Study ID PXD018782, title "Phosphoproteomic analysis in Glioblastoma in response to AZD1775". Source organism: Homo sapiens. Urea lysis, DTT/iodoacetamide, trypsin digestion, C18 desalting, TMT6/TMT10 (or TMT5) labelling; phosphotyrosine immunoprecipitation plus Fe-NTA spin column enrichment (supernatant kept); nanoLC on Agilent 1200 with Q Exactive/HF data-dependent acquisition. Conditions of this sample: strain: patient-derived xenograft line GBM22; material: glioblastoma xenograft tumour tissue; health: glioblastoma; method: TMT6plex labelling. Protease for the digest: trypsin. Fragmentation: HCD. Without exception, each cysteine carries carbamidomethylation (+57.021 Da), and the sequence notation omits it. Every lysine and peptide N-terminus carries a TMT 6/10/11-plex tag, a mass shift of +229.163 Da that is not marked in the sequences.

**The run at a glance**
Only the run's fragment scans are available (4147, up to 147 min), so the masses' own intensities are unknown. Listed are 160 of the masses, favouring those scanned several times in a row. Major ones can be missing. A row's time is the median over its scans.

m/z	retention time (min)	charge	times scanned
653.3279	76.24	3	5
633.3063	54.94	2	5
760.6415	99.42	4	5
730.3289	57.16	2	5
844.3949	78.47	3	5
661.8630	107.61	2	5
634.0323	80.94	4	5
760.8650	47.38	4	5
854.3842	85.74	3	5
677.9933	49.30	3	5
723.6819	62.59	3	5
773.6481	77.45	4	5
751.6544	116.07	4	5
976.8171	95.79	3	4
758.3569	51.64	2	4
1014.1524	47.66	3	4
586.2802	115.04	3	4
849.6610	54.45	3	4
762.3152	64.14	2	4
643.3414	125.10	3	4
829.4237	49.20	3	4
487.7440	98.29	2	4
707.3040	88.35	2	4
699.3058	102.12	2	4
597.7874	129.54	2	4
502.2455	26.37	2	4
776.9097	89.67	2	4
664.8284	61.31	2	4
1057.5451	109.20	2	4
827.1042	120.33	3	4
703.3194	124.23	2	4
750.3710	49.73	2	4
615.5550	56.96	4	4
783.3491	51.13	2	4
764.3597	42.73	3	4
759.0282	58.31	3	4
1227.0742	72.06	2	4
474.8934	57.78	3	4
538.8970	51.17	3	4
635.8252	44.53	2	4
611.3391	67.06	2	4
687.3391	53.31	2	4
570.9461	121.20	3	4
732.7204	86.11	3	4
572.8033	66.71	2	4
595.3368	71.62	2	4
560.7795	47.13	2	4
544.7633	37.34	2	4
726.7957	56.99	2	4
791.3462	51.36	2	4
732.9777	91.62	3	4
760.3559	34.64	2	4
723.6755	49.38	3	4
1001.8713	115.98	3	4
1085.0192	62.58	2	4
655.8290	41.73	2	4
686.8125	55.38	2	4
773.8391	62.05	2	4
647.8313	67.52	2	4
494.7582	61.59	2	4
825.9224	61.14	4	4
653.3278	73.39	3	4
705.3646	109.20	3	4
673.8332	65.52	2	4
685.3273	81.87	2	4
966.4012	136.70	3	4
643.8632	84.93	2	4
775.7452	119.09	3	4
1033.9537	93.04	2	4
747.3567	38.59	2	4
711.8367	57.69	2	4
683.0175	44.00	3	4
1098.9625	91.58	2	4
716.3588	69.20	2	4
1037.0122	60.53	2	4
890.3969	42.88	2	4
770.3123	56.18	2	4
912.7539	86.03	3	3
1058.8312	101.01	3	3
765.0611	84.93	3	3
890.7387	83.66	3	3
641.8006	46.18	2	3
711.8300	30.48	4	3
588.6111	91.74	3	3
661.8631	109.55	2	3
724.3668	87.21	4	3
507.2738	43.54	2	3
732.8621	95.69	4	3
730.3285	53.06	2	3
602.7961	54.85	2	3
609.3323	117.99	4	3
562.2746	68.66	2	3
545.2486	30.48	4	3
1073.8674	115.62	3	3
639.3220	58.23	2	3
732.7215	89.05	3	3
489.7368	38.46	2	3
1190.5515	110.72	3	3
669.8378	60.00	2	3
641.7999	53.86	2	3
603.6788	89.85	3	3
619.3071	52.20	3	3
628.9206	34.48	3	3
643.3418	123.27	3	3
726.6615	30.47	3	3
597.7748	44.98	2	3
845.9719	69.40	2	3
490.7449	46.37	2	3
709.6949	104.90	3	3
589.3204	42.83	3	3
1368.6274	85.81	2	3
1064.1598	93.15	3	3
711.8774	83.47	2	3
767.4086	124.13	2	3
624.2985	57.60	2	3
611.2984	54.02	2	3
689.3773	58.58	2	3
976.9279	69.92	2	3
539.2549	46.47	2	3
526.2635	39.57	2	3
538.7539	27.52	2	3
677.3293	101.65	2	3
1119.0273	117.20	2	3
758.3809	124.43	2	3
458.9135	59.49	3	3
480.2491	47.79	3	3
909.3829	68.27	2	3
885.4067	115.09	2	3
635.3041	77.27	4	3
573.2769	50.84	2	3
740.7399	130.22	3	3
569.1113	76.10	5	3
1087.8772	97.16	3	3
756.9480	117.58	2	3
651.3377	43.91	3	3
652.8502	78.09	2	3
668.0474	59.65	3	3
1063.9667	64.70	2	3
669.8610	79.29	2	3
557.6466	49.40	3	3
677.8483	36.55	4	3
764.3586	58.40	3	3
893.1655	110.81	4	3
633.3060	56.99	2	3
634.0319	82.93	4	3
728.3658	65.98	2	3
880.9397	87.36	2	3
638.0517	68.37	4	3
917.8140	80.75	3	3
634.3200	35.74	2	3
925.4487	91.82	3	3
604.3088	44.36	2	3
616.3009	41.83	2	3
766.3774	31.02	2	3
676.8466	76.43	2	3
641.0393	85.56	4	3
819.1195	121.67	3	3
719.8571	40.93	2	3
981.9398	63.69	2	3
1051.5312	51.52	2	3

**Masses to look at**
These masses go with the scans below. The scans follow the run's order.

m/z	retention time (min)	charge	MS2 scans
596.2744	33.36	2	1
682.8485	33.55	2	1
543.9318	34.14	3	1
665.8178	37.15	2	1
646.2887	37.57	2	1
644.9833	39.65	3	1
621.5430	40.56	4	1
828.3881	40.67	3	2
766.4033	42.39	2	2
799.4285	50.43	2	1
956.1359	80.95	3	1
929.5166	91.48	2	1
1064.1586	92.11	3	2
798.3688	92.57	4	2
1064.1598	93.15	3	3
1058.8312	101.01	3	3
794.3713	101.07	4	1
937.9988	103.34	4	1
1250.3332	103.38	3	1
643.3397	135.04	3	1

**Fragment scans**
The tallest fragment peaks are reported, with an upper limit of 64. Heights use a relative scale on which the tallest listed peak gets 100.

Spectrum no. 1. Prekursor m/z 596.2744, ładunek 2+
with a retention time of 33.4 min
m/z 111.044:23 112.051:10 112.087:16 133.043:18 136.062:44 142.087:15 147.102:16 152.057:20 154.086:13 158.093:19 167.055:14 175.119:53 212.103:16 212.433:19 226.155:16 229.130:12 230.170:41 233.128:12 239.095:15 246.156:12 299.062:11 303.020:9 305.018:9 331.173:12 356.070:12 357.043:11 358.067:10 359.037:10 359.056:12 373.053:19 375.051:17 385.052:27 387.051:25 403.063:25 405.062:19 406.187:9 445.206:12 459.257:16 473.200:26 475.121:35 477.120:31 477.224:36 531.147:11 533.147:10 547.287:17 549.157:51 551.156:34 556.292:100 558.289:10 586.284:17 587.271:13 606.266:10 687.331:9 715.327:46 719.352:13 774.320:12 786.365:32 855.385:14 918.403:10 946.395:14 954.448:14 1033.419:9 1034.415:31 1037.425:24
Assignments: 112.087 (imm(R-NH3)), 133.043 (imm(C(cam))), 158.093 (y1-NH3), 175.119 (y1), 229.130 (y2-NH3), 230.170 (cleaved tag), 246.156 (y2), 406.187 (y3), 445.206 (a1), 473.200 (b1), 477.224 (y4), 547.287 (precursor-H3PO4²⁺), 558.289 (a2), 586.284 (b2), 587.271 (precursor-H2O²⁺), 606.266 (y5), 687.331 (a3), 715.327 (b3), 719.352 (y6), 786.365 (b4), 918.403 (a5), 946.395 (b5)
Call: Y[Phospho]IEACAR - very high

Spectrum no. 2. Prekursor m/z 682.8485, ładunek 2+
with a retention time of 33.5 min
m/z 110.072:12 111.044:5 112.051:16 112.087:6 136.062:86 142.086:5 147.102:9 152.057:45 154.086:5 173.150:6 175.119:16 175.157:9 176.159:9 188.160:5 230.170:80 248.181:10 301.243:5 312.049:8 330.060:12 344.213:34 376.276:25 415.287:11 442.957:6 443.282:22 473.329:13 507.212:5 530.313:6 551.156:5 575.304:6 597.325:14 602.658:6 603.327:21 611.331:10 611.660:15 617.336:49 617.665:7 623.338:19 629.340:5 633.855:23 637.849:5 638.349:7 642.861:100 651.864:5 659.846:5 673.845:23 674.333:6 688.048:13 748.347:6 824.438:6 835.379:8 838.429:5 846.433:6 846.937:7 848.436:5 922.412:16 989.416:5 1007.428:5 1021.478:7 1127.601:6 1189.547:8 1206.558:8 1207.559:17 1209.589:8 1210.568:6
Assignments: 230.170 (cleaved tag), 344.213 (b1), 376.276 (y1), 415.287 (a2), 443.282 (b2), 530.313 (b3), 633.855 (precursor-H3PO4²⁺), 673.845 (precursor-H2O²⁺), 674.333 (precursor-NH3²⁺), 748.347 (y3), 835.379 (y4), 922.412 (y5), 989.416 (b6), 1021.478 (y6)
Call: NVSSY[Phospho]EK - very high

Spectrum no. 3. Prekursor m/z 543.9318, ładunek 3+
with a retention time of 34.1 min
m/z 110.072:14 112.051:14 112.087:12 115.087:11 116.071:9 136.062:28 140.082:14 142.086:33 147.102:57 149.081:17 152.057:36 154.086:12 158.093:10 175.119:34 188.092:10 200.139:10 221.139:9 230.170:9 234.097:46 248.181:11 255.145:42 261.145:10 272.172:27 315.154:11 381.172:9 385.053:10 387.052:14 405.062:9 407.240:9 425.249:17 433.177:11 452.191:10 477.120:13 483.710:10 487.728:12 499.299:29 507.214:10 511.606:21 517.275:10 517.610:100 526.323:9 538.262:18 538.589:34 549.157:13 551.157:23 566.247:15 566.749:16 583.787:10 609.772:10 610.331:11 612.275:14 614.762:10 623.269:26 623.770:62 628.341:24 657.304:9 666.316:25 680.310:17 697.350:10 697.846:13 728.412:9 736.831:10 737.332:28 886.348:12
Assignments: 112.087 (imm(R-NH3)), 158.093 (y1-NH3), 175.119 (y1), 230.170 (cleaved tag), 255.145 (y2-NH3), 272.172 (y2), 315.154 (b2²⁺), 452.191 (b4²⁺), 499.299 (y4), 566.247 (b6²⁺), 566.749 (b6²⁺ M+1), 610.331 (y5-H2O), 612.275 (b2-NH3), 623.269 (b7²⁺), 628.341 (y5), 886.348 (b4-NH3)
Call: Y[Phospho]RCNVENLPR - very high

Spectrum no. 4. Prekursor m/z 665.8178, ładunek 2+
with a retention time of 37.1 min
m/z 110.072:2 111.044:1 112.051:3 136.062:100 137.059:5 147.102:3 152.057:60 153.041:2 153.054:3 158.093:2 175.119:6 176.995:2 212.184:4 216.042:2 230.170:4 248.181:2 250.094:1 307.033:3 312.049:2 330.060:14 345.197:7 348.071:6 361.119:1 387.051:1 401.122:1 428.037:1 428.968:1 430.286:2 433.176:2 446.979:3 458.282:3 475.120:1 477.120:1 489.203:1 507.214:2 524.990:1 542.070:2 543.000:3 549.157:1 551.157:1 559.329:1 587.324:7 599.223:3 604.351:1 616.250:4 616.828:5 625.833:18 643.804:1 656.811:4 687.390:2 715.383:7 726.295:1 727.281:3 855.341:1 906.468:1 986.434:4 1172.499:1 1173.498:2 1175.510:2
Assignments: 158.093 (y1-NH3), 175.119 (y1), 216.042 (imm(Y(ph))), 230.170 (cleaved tag), 345.197 (b1), 401.122 (y2-NH3), 430.286 (a2), 458.282 (b2), 559.329 (a3), 587.324 (b3), 599.223 (y4-NH3), 616.250 (y4), 616.828 (precursor-H3PO4²⁺), 656.811 (precursor-H2O²⁺), 687.390 (a4), 715.383 (b4), 726.295 (y5-H2O), 727.281 (y5-NH3), 855.341 (y6-H2O), 986.434 (y7)
Call: DLEQPTY[Phospho]R - very high

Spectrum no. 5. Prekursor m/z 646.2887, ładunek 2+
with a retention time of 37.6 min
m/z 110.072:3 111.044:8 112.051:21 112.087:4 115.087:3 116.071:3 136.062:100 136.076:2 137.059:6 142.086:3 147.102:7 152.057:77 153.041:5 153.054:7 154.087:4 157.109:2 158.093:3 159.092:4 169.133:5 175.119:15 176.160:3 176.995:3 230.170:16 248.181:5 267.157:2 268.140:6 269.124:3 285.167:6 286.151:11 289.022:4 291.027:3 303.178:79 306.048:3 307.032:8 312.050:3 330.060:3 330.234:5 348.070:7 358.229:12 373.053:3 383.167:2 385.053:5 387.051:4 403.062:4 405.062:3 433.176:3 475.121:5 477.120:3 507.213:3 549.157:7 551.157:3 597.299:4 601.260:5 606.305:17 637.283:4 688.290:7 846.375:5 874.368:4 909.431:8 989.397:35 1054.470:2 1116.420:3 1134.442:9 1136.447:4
Assignments: 112.087 (imm(R-NH3)), 136.076 (imm(Y)), 157.109 (y1-H2O), 158.093 (y1-NH3), 159.092 (imm(W)), 175.119 (y1), 230.170 (cleaved tag), 285.167 (y2-H2O), 286.151 (y2-NH3), 303.178 (y2), 330.234 (a1), 358.229 (b1), 597.299 (precursor-H3PO4²⁺), 601.260 (b2), 637.283 (precursor-H2O²⁺), 688.290 (b3), 846.375 (a4), 874.368 (b4), 989.397 (b5)
Call: QY[Phospho]SWDQR - very high

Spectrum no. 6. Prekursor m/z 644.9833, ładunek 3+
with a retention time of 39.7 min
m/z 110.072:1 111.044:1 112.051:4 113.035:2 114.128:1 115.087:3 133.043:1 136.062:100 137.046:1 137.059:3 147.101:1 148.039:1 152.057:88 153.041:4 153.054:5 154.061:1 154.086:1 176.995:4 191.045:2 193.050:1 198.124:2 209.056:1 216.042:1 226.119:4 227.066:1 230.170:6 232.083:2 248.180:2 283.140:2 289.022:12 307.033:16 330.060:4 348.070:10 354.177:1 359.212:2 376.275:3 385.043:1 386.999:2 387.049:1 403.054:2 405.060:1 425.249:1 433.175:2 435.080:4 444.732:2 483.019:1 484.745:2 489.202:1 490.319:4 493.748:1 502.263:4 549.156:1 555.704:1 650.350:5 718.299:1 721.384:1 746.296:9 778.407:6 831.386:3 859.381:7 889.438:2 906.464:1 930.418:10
Assignments: 133.043 (imm(C(cam))), 216.042 (imm(Y(ph))), 230.170 (cleaved tag), 359.212 (b1), 376.275 (y1), 490.319 (y2), 493.748 (y7-NH3²⁺), 502.263 (y7²⁺), 650.350 (y3), 718.299 (a4), 721.384 (y4), 746.296 (b4), 778.407 (y5), 831.386 (a5), 859.381 (b5), 889.438 (y6-NH3), 906.464 (y6), 930.418 (b6)
Call: ESGY[Phospho]IAPQGACNK - high

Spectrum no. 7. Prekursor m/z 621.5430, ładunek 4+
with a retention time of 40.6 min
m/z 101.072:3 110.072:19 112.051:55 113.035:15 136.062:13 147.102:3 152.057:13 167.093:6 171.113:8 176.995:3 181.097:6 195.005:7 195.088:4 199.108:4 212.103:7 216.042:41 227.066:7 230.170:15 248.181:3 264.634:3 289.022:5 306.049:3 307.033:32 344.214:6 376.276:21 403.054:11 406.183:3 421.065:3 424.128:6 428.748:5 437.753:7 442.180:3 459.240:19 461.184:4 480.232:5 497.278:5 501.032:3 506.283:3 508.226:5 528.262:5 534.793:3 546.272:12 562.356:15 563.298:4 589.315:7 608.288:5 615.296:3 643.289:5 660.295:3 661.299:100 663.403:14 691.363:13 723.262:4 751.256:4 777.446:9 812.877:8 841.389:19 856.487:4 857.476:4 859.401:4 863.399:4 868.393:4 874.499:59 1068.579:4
Assignments: 101.072 (imm(Q)), 110.072 (imm(H)), 167.093 (int(GH-CO)), 171.113 (int(PT-CO)), 181.097 (int(PT-H2O)), 195.088 (int(GH)), 199.108 (int(PT)), 212.103 (int(PN)), 216.042 (imm(Y(ph))), 230.170 (cleaved tag), 344.214 (b1), 376.276 (y1), 406.183 (int(GHPN)), 428.748 (y5-H2O²⁺), 437.753 (y5²⁺), 459.240 (b2), 497.278 (y6-H2O²⁺), 506.283 (y6²⁺), 528.262 (b3-H2O), 534.793 (y7²⁺), 546.272 (b3), 562.356 (y2), 608.288 (y13³⁺), 643.289 (b4-H2O), 661.299 (b4), 663.403 (y3), 691.363 (y10²⁺), 777.446 (y4), 812.877 (y11²⁺), 841.389 (b6-H2O), 856.487 (y5-H2O), 857.476 (y5-NH3), 859.401 (b6), 863.399 (y12²⁺), 874.499 (y5), 1068.579 (y7)
Call: NDSDPTY[Phospho]GQQGHPNTWK - very high

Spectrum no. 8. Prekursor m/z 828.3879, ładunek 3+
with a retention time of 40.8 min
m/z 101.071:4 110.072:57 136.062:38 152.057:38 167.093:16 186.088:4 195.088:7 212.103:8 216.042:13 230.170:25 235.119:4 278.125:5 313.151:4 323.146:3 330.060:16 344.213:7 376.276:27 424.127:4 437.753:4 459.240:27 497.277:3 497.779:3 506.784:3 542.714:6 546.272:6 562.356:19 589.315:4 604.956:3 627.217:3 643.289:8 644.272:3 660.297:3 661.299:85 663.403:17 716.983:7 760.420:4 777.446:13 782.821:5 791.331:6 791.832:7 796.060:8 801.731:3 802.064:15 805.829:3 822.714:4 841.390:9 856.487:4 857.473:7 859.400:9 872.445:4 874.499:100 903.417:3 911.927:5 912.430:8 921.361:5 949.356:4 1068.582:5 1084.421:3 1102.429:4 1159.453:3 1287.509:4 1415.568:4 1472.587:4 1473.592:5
The same neutral mass as scan 7, at another charge and at about the same time. The peaks in common include scan 7's b6, y1, y2, y3, y4, y5, y5²⁺ and y7.
Assignments: 101.071 (imm(Q)), 110.072 (imm(H)), 167.093 (int(GH-CO)), 186.088 (int(GQ)), 195.088 (int(GH)), 212.103 (int(PN)), 216.042 (imm(Y(ph))), 230.170 (cleaved tag), 235.119 (int(HP)), 313.151 (int(PNT)), 323.146 (int(QGH)), 344.213 (b1), 376.276 (y1), 437.753 (y5²⁺), 459.240 (b2), 497.277 (y6-H2O²⁺), 497.779 (y6-H2O²⁺ M+1), 546.272 (b3), 562.356 (y2), 627.217 (int(PTY[Phospho]GQ)), 643.289 (b4-H2O), 644.272 (b4-NH3), 661.299 (b4), 663.403 (y3), 760.420 (y4-NH3), 777.446 (y4), 822.714 (precursor-NH3³⁺), 841.390 (b6-H2O), 856.487 (y5-H2O), 857.473 (y5-NH3), 859.400 (b6), 874.499 (y5), 903.417 (y13-NH3²⁺), 911.927 (y13²⁺), 912.430 (y13²⁺ M+1), 1068.582 (y7), 1084.421 (b7-H2O), 1102.429 (b7), 1159.453 (b8), 1287.509 (b9), 1415.568 (b10), 1472.587 (b11), 1473.592 (b11 M+1)
Call: NDSDPTY[Phospho]GQQGHPNTWK - very high

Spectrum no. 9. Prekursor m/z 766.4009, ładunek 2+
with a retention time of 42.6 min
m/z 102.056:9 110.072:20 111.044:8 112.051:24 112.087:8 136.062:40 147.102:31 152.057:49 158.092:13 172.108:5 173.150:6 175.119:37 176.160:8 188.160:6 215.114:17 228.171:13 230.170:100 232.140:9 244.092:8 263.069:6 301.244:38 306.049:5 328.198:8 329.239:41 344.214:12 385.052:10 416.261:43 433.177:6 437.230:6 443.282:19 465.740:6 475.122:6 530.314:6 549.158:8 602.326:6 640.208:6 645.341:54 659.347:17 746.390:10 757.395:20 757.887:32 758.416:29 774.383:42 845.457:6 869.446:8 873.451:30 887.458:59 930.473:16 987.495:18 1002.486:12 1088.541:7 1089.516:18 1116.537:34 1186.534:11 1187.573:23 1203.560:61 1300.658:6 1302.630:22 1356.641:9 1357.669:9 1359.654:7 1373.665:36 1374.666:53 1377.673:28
Assignments: 110.072 (imm(H)), 112.087 (imm(R-NH3)), 158.092 (y1-NH3), 175.119 (y1), 215.114 (y2-NH3), 230.170 (cleaved tag), 232.140 (y2), 301.244 (a1), 329.239 (b1), 530.314 (b3), 757.395 (precursor-H2O²⁺), 757.887 (precursor-NH3²⁺), 1002.486 (y9), 1116.537 (y10), 1186.534 (y11-NH3), 1203.560 (y11), 1300.658 (b10)
Call: VSNMFNLHAGGR - high

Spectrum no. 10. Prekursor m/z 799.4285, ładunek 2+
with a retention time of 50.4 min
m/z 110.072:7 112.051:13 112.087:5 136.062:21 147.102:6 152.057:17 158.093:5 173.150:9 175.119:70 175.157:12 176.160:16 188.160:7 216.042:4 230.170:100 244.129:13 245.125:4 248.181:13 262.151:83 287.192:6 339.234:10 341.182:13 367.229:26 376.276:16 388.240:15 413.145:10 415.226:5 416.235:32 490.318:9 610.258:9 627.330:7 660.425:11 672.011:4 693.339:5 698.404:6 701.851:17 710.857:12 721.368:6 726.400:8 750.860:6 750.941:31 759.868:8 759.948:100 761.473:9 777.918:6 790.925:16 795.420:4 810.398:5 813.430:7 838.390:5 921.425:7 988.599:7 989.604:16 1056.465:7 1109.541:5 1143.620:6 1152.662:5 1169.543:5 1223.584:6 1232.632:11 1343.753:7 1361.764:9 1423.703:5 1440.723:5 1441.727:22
Assignments: 110.072 (imm(H)), 216.042 (imm(Y(ph))), 230.170 (cleaved tag), 339.234 (a1), 367.229 (b1), 376.276 (y1), 490.318 (y2), 610.258 (b2), 660.425 (y4), 761.473 (y5), 988.599 (y8)
Call: HY[Phospho]GGLTGLNK - high

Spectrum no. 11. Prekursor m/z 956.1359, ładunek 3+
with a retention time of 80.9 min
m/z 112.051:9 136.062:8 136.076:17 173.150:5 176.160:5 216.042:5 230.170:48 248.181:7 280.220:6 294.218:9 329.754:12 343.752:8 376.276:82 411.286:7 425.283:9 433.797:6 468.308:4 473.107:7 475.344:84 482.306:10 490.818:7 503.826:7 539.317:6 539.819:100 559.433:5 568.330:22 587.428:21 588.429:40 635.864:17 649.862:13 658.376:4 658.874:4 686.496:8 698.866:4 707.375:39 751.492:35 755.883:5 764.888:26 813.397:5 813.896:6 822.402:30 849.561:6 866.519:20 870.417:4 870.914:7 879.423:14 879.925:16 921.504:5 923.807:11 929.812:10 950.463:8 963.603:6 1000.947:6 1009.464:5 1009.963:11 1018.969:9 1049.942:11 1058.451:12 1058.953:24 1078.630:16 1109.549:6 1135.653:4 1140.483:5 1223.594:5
Assignments: 136.076 (imm(Y)), 216.042 (imm(Y(ph))), 230.170 (cleaved tag), 294.218 (b1²⁺), 343.752 (b2²⁺), 376.276 (y1), 425.283 (b3²⁺), 473.107 (int(DNY[Phospho])), 475.344 (y2), 482.306 (b4²⁺), 539.819 (b5²⁺), 559.433 (a1), 568.330 (b6²⁺), 587.428 (b1), 588.429 (y3), 649.862 (b7²⁺), 686.496 (b2), 698.866 (b8-NH3²⁺), 707.375 (b8²⁺), 751.492 (y4), 755.883 (b9-H2O²⁺), 764.888 (b9²⁺), 813.397 (b10-H2O²⁺), 813.896 (b10-NH3²⁺), 822.402 (b10²⁺), 849.561 (b3), 866.519 (y5), 870.417 (b11-H2O²⁺), 870.914 (b11-NH3²⁺), 879.423 (b11²⁺), 879.925 (b11²⁺ M+1), 950.463 (precursor-NH3³⁺), 963.603 (b4), 1000.947 (b12²⁺), 1049.942 (b13-NH3²⁺), 1058.451 (b13²⁺), 1058.953 (b13²⁺ M+1), 1078.630 (b5), 1109.549 (y6), 1135.653 (b6), 1140.483 (y16²⁺), 1223.594 (y7)
Call: KVYNDGYDDDNY[Phospho]DYIVK - very high

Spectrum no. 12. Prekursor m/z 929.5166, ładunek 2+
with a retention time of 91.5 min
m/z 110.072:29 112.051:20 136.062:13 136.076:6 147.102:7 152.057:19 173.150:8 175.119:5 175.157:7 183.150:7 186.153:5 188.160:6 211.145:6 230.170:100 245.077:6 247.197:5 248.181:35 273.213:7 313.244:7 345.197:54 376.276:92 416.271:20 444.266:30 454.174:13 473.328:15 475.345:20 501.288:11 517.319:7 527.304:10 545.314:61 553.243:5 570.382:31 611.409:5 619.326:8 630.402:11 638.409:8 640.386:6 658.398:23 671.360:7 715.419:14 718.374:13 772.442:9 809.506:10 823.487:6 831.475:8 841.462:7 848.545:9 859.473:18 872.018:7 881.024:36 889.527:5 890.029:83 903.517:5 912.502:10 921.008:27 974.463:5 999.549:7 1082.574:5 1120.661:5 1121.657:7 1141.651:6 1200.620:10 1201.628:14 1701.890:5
Assignments: 136.076 (imm(Y)), 183.150 (int(PI-CO)), 211.145 (int(PI)), 230.170 (cleaved tag), 345.197 (b1), 376.276 (y1), 416.271 (a2), 444.266 (b2), 454.174 (int(PIY[Phospho])), 475.345 (y2), 517.319 (a3), 527.304 (b3-H2O), 545.314 (b3), 553.243 (int(PIY[Phospho]V)), 630.402 (a4), 640.386 (b4-H2O), 658.398 (b4), 715.419 (b5), 718.374 (y3), 772.442 (b6), 831.475 (a7), 841.462 (b7-H2O), 859.473 (b7), 912.502 (b8-H2O), 999.549 (y6), 1200.620 (y9)
Call: DVTIGGSAPIY[Phospho]VK - very high

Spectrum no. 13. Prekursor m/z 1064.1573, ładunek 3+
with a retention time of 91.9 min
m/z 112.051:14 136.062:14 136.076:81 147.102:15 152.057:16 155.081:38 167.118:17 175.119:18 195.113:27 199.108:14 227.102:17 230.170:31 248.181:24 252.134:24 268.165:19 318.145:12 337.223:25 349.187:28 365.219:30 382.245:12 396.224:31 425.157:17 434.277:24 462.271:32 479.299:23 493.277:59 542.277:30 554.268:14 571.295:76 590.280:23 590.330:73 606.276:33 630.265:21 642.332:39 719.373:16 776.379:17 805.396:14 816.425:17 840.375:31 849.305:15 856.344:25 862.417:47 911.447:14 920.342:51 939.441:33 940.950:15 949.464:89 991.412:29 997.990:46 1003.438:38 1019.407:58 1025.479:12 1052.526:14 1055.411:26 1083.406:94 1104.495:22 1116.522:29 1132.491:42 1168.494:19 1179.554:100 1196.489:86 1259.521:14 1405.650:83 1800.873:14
Assignments: 136.076 (imm(Y)), 155.081 (int(PG)), 167.118 (int(PP-CO)), 175.119 (y1), 195.113 (int(PP)), 199.108 (int(PE-CO)), 227.102 (int(PE)), 230.170 (cleaved tag), 252.134 (int(PPG)), 268.165 (int(PGL)), 318.145 (int(PGY)), 349.187 (int(PPPG)), 365.219 (int(PPGL)), 396.224 (int(PGLQ)), 462.271 (int(PPPGL)), 493.277 (int(PPGLQ)), 542.277 (b4-CH4SO), 554.268 (y5-NH3), 571.295 (y5), 590.280 (y11²⁺), 590.330 (int(PPPGLQ)), 606.276 (b4), 642.332 (y6), 805.396 (y7), 849.305 (b5), 856.344 (b6-CH4SO), 862.417 (y8), 920.342 (b6), 940.950 (y18-NH3²⁺), 949.464 (y18²⁺), 997.990 (y19²⁺), 1019.407 (b7-CH4SO), 1025.479 (y9), 1055.411 (a7), 1083.406 (b7), 1132.491 (b8-CH4SO), 1168.494 (a8), 1179.554 (y11), 1196.489 (b8), 1405.650 (y13), 1800.873 (y17)
Call: GGM[Oxidation]DY[Phospho]AYIPPPGLQPEPGYGYAPNQGR - very high

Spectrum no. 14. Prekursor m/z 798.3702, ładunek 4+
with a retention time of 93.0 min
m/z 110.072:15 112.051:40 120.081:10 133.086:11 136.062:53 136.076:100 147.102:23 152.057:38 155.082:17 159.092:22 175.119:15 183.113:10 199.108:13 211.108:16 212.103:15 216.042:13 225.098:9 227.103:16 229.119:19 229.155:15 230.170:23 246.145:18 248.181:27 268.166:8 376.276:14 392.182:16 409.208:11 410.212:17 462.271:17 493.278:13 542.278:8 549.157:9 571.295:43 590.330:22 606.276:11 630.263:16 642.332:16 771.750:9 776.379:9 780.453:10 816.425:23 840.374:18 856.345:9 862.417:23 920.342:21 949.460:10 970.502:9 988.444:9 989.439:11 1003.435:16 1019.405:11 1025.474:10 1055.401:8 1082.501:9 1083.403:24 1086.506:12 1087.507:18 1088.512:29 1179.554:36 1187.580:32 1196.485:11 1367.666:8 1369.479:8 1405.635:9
Same neutral mass as scan 13, in a different charge state. The peaks in common include scan 13's y1, y5, y6, y8, y9, y11, y13 and y18²⁺.
Assignments: 136.076 (imm(Y)), 175.119 (y1), 216.042 (imm(Y(ph))), 230.170 (cleaved tag), 268.166 (int(PGL)), 462.271 (int(PPPGL)), 493.278 (int(PPGLQ)), 542.278 (b4-CH4SO), 571.295 (y5), 590.330 (int(PPPGLQ)), 606.276 (b4), 642.332 (y6), 856.345 (b6-CH4SO), 862.417 (y8), 920.342 (b6), 949.460 (y18²⁺), 1019.405 (b7-CH4SO), 1025.474 (y9), 1082.501 (y10), 1083.403 (b7), 1179.554 (y11), 1196.485 (b8), 1405.635 (y13)
Call: GGM[Oxidation]DY[Phospho]AYIPPPGLQPEPGYGYAPNQGR - moderate; or GGM[Oxidation]DYAY[Phospho]IPPPGLQPEPGYGYAPNQGR - very low
The fragments leave the site open.

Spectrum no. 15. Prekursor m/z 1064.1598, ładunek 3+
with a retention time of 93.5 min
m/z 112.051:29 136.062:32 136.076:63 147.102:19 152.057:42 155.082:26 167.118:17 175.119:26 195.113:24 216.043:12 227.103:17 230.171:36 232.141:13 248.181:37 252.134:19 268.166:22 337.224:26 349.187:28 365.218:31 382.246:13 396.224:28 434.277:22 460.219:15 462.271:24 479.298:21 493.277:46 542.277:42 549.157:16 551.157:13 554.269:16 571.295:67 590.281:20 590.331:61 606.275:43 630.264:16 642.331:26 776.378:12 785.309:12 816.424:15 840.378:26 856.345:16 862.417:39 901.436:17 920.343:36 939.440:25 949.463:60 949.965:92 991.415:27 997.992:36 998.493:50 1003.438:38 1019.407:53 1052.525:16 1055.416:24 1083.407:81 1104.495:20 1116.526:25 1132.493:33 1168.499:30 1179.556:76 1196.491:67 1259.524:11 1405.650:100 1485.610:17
The same precursor as scan 13, but 2 min later. The peaks in common include scan 13's y5, y6, y8, y11, y11²⁺, y13, y18²⁺ and y19²⁺.
Assignments: 136.076 (imm(Y)), 175.119 (y1), 216.043 (imm(Y(ph))), 230.171 (cleaved tag), 232.141 (y2), 252.134 (int(PPG)), 268.166 (int(PGL)), 349.187 (int(PPPG)), 365.218 (int(PPGL)), 396.224 (int(PGLQ)), 462.271 (int(PPPGL)), 493.277 (int(PPGLQ)), 542.277 (b4-CH4SO), 554.269 (y5-NH3), 571.295 (y5), 590.281 (y11²⁺), 590.331 (int(PPPGLQ)), 606.275 (b4), 642.331 (y6), 785.309 (b5-CH4SO), 856.345 (b6-CH4SO), 862.417 (y8), 920.343 (b6), 949.463 (y18²⁺), 949.965 (y18²⁺ M+1), 997.992 (y19²⁺), 998.493 (y19²⁺ M+1), 1019.407 (b7-CH4SO), 1055.416 (a7), 1083.407 (b7), 1132.493 (b8-CH4SO), 1168.499 (a8), 1179.556 (y11), 1196.491 (b8), 1405.650 (y13)
Call: GGM[Oxidation]DY[Phospho]AYIPPPGLQPEPGYGYAPNQGR - moderate; or GGM[Oxidation]DYAY[Phospho]IPPPGLQPEPGYGYAPNQGR - very low
The fragments leave the site open.

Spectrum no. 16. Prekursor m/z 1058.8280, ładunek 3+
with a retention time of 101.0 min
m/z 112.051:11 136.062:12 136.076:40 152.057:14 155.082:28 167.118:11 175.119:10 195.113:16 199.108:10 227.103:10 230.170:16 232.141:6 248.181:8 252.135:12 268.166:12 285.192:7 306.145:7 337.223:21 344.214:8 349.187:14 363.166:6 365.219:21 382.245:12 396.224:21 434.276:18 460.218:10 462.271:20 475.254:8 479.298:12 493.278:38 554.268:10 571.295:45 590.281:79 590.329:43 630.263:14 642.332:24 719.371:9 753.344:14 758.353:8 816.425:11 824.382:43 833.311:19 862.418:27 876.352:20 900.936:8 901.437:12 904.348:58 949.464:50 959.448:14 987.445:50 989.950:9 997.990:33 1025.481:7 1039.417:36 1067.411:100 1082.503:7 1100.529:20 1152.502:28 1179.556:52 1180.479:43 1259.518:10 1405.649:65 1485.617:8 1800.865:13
Against scan 13, this peptide measures about 15.99 Da lighter. Recurring here: scan 13's y6, y8, y9, y11, y13, y17, y18²⁺ and y19²⁺. Shifted by that mass: that scan's b4 to 590.281, b5 to 833.311, b6 to 904.348, b7 to 1067.411.
Assignments: 136.076 (imm(Y)), 155.082 (int(PG)), 167.118 (int(PP-CO)), 175.119 (y1), 195.113 (int(PP)), 199.108 (int(PE-CO)), 227.103 (int(PE)), 230.170 (cleaved tag), 232.141 (y2), 252.135 (int(PPG)), 268.166 (int(PGL)), 344.214 (b2), 349.187 (int(PPPG)), 365.219 (int(PPGL)), 396.224 (int(PGLQ)), 462.271 (int(PPPGL)), 475.254 (b3), 493.278 (int(PPGLQ)), 554.268 (y5-NH3), 571.295 (y5), 590.281 (b4), 590.329 (int(PPPGLQ)), 642.332 (y6), 758.353 (y14-H2O²⁺), 833.311 (b5), 862.418 (y8), 876.352 (a6), 900.936 (y17²⁺), 901.437 (y17²⁺ M+1), 904.348 (b6), 949.464 (y18²⁺), 997.990 (y19²⁺), 1025.481 (y9), 1039.417 (a7), 1067.411 (b7), 1082.503 (y10), 1179.556 (y11), 1405.649 (y13), 1800.865 (y17)
Call: GGMDY[Phospho]AYIPPPGLQPEPGYGYAPNQGR - moderate; or GGMDYAY[Phospho]IPPPGLQPEPGYGYAPNQGR - very low
The fragments leave the site open.

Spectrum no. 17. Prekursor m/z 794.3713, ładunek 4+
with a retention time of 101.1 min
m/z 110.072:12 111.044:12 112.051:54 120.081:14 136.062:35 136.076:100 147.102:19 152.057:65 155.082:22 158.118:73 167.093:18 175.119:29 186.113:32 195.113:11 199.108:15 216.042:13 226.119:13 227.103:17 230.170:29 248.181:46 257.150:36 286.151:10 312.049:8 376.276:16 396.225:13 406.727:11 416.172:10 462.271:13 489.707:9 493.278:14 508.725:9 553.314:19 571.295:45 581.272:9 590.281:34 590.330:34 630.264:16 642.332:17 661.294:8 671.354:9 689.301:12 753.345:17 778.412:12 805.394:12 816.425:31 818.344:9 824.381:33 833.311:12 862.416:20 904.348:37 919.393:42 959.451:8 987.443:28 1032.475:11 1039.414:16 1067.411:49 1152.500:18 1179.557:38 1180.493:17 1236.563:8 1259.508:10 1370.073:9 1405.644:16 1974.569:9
Relative to scan 13, the neutral mass is about 15.99 Da lighter. The peaks in common include that scan's y1, y5, y6, y7, y8, y11 and y13. Moved by the same mass: scan 13's b4 to 590.281, b5 to 833.311, b6 to 904.348, b7 to 1067.411, b8 to 1180.493.
Assignments: 136.076 (imm(Y)), 175.119 (y1), 216.042 (imm(Y(ph))), 230.170 (cleaved tag), 286.151 (y5²⁺), 396.225 (int(PGLQ)), 462.271 (int(PPPGL)), 493.278 (int(PPGLQ)), 571.295 (y5), 590.281 (b4), 590.330 (int(PPPGLQ)), 642.332 (y6), 805.394 (y7), 833.311 (b5), 862.416 (y8), 904.348 (b6), 1039.414 (a7), 1067.411 (b7), 1152.500 (a8), 1179.557 (y11), 1180.493 (b8), 1405.644 (y13)
Call: GGMDY[Phospho]AYIPPPGLQPEPGYGYAPNQGR - low; or GGMDYAY[Phospho]IPPPGLQPEPGYGYAPNQGR - very low
The fragments leave the site open.

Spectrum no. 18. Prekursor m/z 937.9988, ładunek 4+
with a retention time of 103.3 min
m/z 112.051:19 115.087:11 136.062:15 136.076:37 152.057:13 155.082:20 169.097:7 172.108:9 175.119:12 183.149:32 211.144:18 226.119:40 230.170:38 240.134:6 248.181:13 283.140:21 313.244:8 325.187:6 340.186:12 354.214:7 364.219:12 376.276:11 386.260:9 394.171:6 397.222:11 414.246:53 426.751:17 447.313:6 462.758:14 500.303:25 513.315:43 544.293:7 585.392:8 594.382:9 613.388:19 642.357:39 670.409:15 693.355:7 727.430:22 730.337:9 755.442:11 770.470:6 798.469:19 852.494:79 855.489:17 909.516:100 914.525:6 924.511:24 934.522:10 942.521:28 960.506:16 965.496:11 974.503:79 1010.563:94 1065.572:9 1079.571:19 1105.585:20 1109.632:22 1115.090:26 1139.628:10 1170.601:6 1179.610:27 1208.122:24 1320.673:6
Assignments: 136.076 (imm(Y)), 155.082 (int(GP)), 169.097 (int(PA)), 175.119 (y1), 183.149 (int(PL-CO)), 211.144 (int(PL)), 226.119 (int(PQ)), 230.170 (cleaved tag), 240.134 (int(PAA)), 283.140 (int(GPQ)), 325.187 (int(PQV)), 340.186 (int(PIE)), 386.260 (b2), 397.222 (y4-NH3), 414.246 (y4), 426.751 (y8²⁺), 500.303 (b3), 513.315 (y5), 585.392 (a4), 613.388 (b4), 642.357 (y6), 670.409 (b5), 727.430 (b6), 730.337 (int(Y[Phospho]EK)), 755.442 (y7), 770.470 (a7), 798.469 (b7), 852.494 (y8), 855.489 (b8), 909.516 (y9), 914.525 (a9), 924.511 (b9-H2O), 942.521 (b9), 965.496 (y24³⁺), 974.503 (b14²⁺), 1010.563 (y10), 1079.571 (b16²⁺), 1105.585 (b10), 1109.632 (y11), 1115.090 (b17²⁺), 1170.601 (b18-H2O²⁺), 1179.610 (b18²⁺), 1208.122 (b19²⁺), 1320.673 (b21²⁺)
Call: GVNIGGAGSYIY[Phospho]EKPLAEGPQVTGPIEVPAAR - high

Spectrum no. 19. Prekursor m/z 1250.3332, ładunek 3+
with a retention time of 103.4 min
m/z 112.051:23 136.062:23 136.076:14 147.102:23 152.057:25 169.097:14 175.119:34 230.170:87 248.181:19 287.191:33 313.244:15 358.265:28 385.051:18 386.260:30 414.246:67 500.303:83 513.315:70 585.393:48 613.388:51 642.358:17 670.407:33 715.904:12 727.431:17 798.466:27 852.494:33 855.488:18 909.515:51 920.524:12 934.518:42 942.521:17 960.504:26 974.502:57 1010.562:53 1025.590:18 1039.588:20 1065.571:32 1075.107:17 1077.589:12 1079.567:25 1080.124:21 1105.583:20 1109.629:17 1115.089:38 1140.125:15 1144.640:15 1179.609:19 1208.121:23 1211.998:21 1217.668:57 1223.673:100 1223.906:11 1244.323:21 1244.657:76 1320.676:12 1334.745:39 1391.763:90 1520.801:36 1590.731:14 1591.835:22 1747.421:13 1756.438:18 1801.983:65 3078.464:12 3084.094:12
Same neutral mass as scan 18, in a different charge state and at about the same time. Recurring here: that scan's y1, y4, y5, y6, y8, y9, y10 and y11.
Assignments: 136.076 (imm(Y)), 169.097 (int(PA)), 175.119 (y1), 230.170 (cleaved tag), 287.191 (b1), 358.265 (a2), 386.260 (b2), 414.246 (y4), 500.303 (b3), 513.315 (y5), 585.393 (a4), 613.388 (b4), 642.358 (y6), 670.407 (b5), 727.431 (b6), 798.466 (b7), 852.494 (y8), 855.488 (b8), 909.515 (y9), 942.521 (b9), 974.502 (b14²⁺), 1010.562 (y10), 1077.589 (a10), 1079.567 (b16²⁺), 1080.124 (y19²⁺), 1105.583 (b10), 1109.629 (y11), 1115.089 (b17²⁺), 1144.640 (y20²⁺), 1179.609 (b18²⁺), 1208.121 (b19²⁺), 1217.668 (precursor-H3PO4³⁺), 1244.323 (precursor-H2O³⁺), 1244.657 (precursor-NH3³⁺), 1320.676 (b21²⁺), 1334.745 (y13), 1391.763 (y14), 1520.801 (y15), 1590.731 (b13), 1591.835 (y16), 1801.983 (y18)
Call: GVNIGGAGSYIY[Phospho]EKPLAEGPQVTGPIEVPAAR - moderate; or GVNIGGAGSY[Phospho]IYEKPLAEGPQVTGPIEVPAAR - very low
The fragments leave the site open.

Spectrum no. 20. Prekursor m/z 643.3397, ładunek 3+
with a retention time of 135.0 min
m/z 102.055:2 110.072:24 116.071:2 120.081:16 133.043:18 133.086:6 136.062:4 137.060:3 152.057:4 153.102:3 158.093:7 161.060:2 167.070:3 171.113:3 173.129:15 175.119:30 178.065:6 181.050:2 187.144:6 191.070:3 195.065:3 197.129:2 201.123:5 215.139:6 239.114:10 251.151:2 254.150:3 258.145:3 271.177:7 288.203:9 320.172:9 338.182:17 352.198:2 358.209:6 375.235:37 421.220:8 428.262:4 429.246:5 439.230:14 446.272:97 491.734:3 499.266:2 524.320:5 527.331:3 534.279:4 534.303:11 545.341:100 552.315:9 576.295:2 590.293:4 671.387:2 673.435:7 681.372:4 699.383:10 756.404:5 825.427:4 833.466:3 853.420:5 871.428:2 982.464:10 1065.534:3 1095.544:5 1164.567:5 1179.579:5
Assignments: none
Call: no confident match

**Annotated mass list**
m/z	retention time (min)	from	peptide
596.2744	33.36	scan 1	Y[Phospho]IEACAR
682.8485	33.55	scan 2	NVSSY[Phospho]EK
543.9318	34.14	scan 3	Y[Phospho]RCNVENLPR
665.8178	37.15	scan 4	DLEQPTY[Phospho]R
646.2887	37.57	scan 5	QY[Phospho]SWDQR
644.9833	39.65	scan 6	ESGY[Phospho]IAPQGACNK
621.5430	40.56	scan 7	NDSDPTY[Phospho]GQQGHPNTWK
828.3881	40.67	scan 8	NDSDPTY[Phospho]GQQGHPNTWK
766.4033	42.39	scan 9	VSNMFNLHAGGR
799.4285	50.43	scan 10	HY[Phospho]GGLTGLNK
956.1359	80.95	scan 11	KVYNDGYDDDNY[Phospho]DYIVK
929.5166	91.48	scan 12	DVTIGGSAPIY[Phospho]VK
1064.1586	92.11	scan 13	GGM[Oxidation]DY[Phospho]AYIPPPGLQPEPGYGYAPNQGR
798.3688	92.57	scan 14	GGM[Oxidation]DY[Phospho]AYIPPPGLQPEPGYGYAPNQGR (site uncertain)
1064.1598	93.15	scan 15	GGM[Oxidation]DY[Phospho]AYIPPPGLQPEPGYGYAPNQGR (site uncertain)
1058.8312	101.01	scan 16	GGMDY[Phospho]AYIPPPGLQPEPGYGYAPNQGR (site uncertain)
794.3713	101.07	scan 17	GGMDY[Phospho]AYIPPPGLQPEPGYGYAPNQGR (site uncertain)
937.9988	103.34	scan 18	GVNIGGAGSYIY[Phospho]EKPLAEGPQVTGPIEVPAAR
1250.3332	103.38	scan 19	GVNIGGAGSYIY[Phospho]EKPLAEGPQVTGPIEVPAAR (site uncertain)
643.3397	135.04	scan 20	unassigned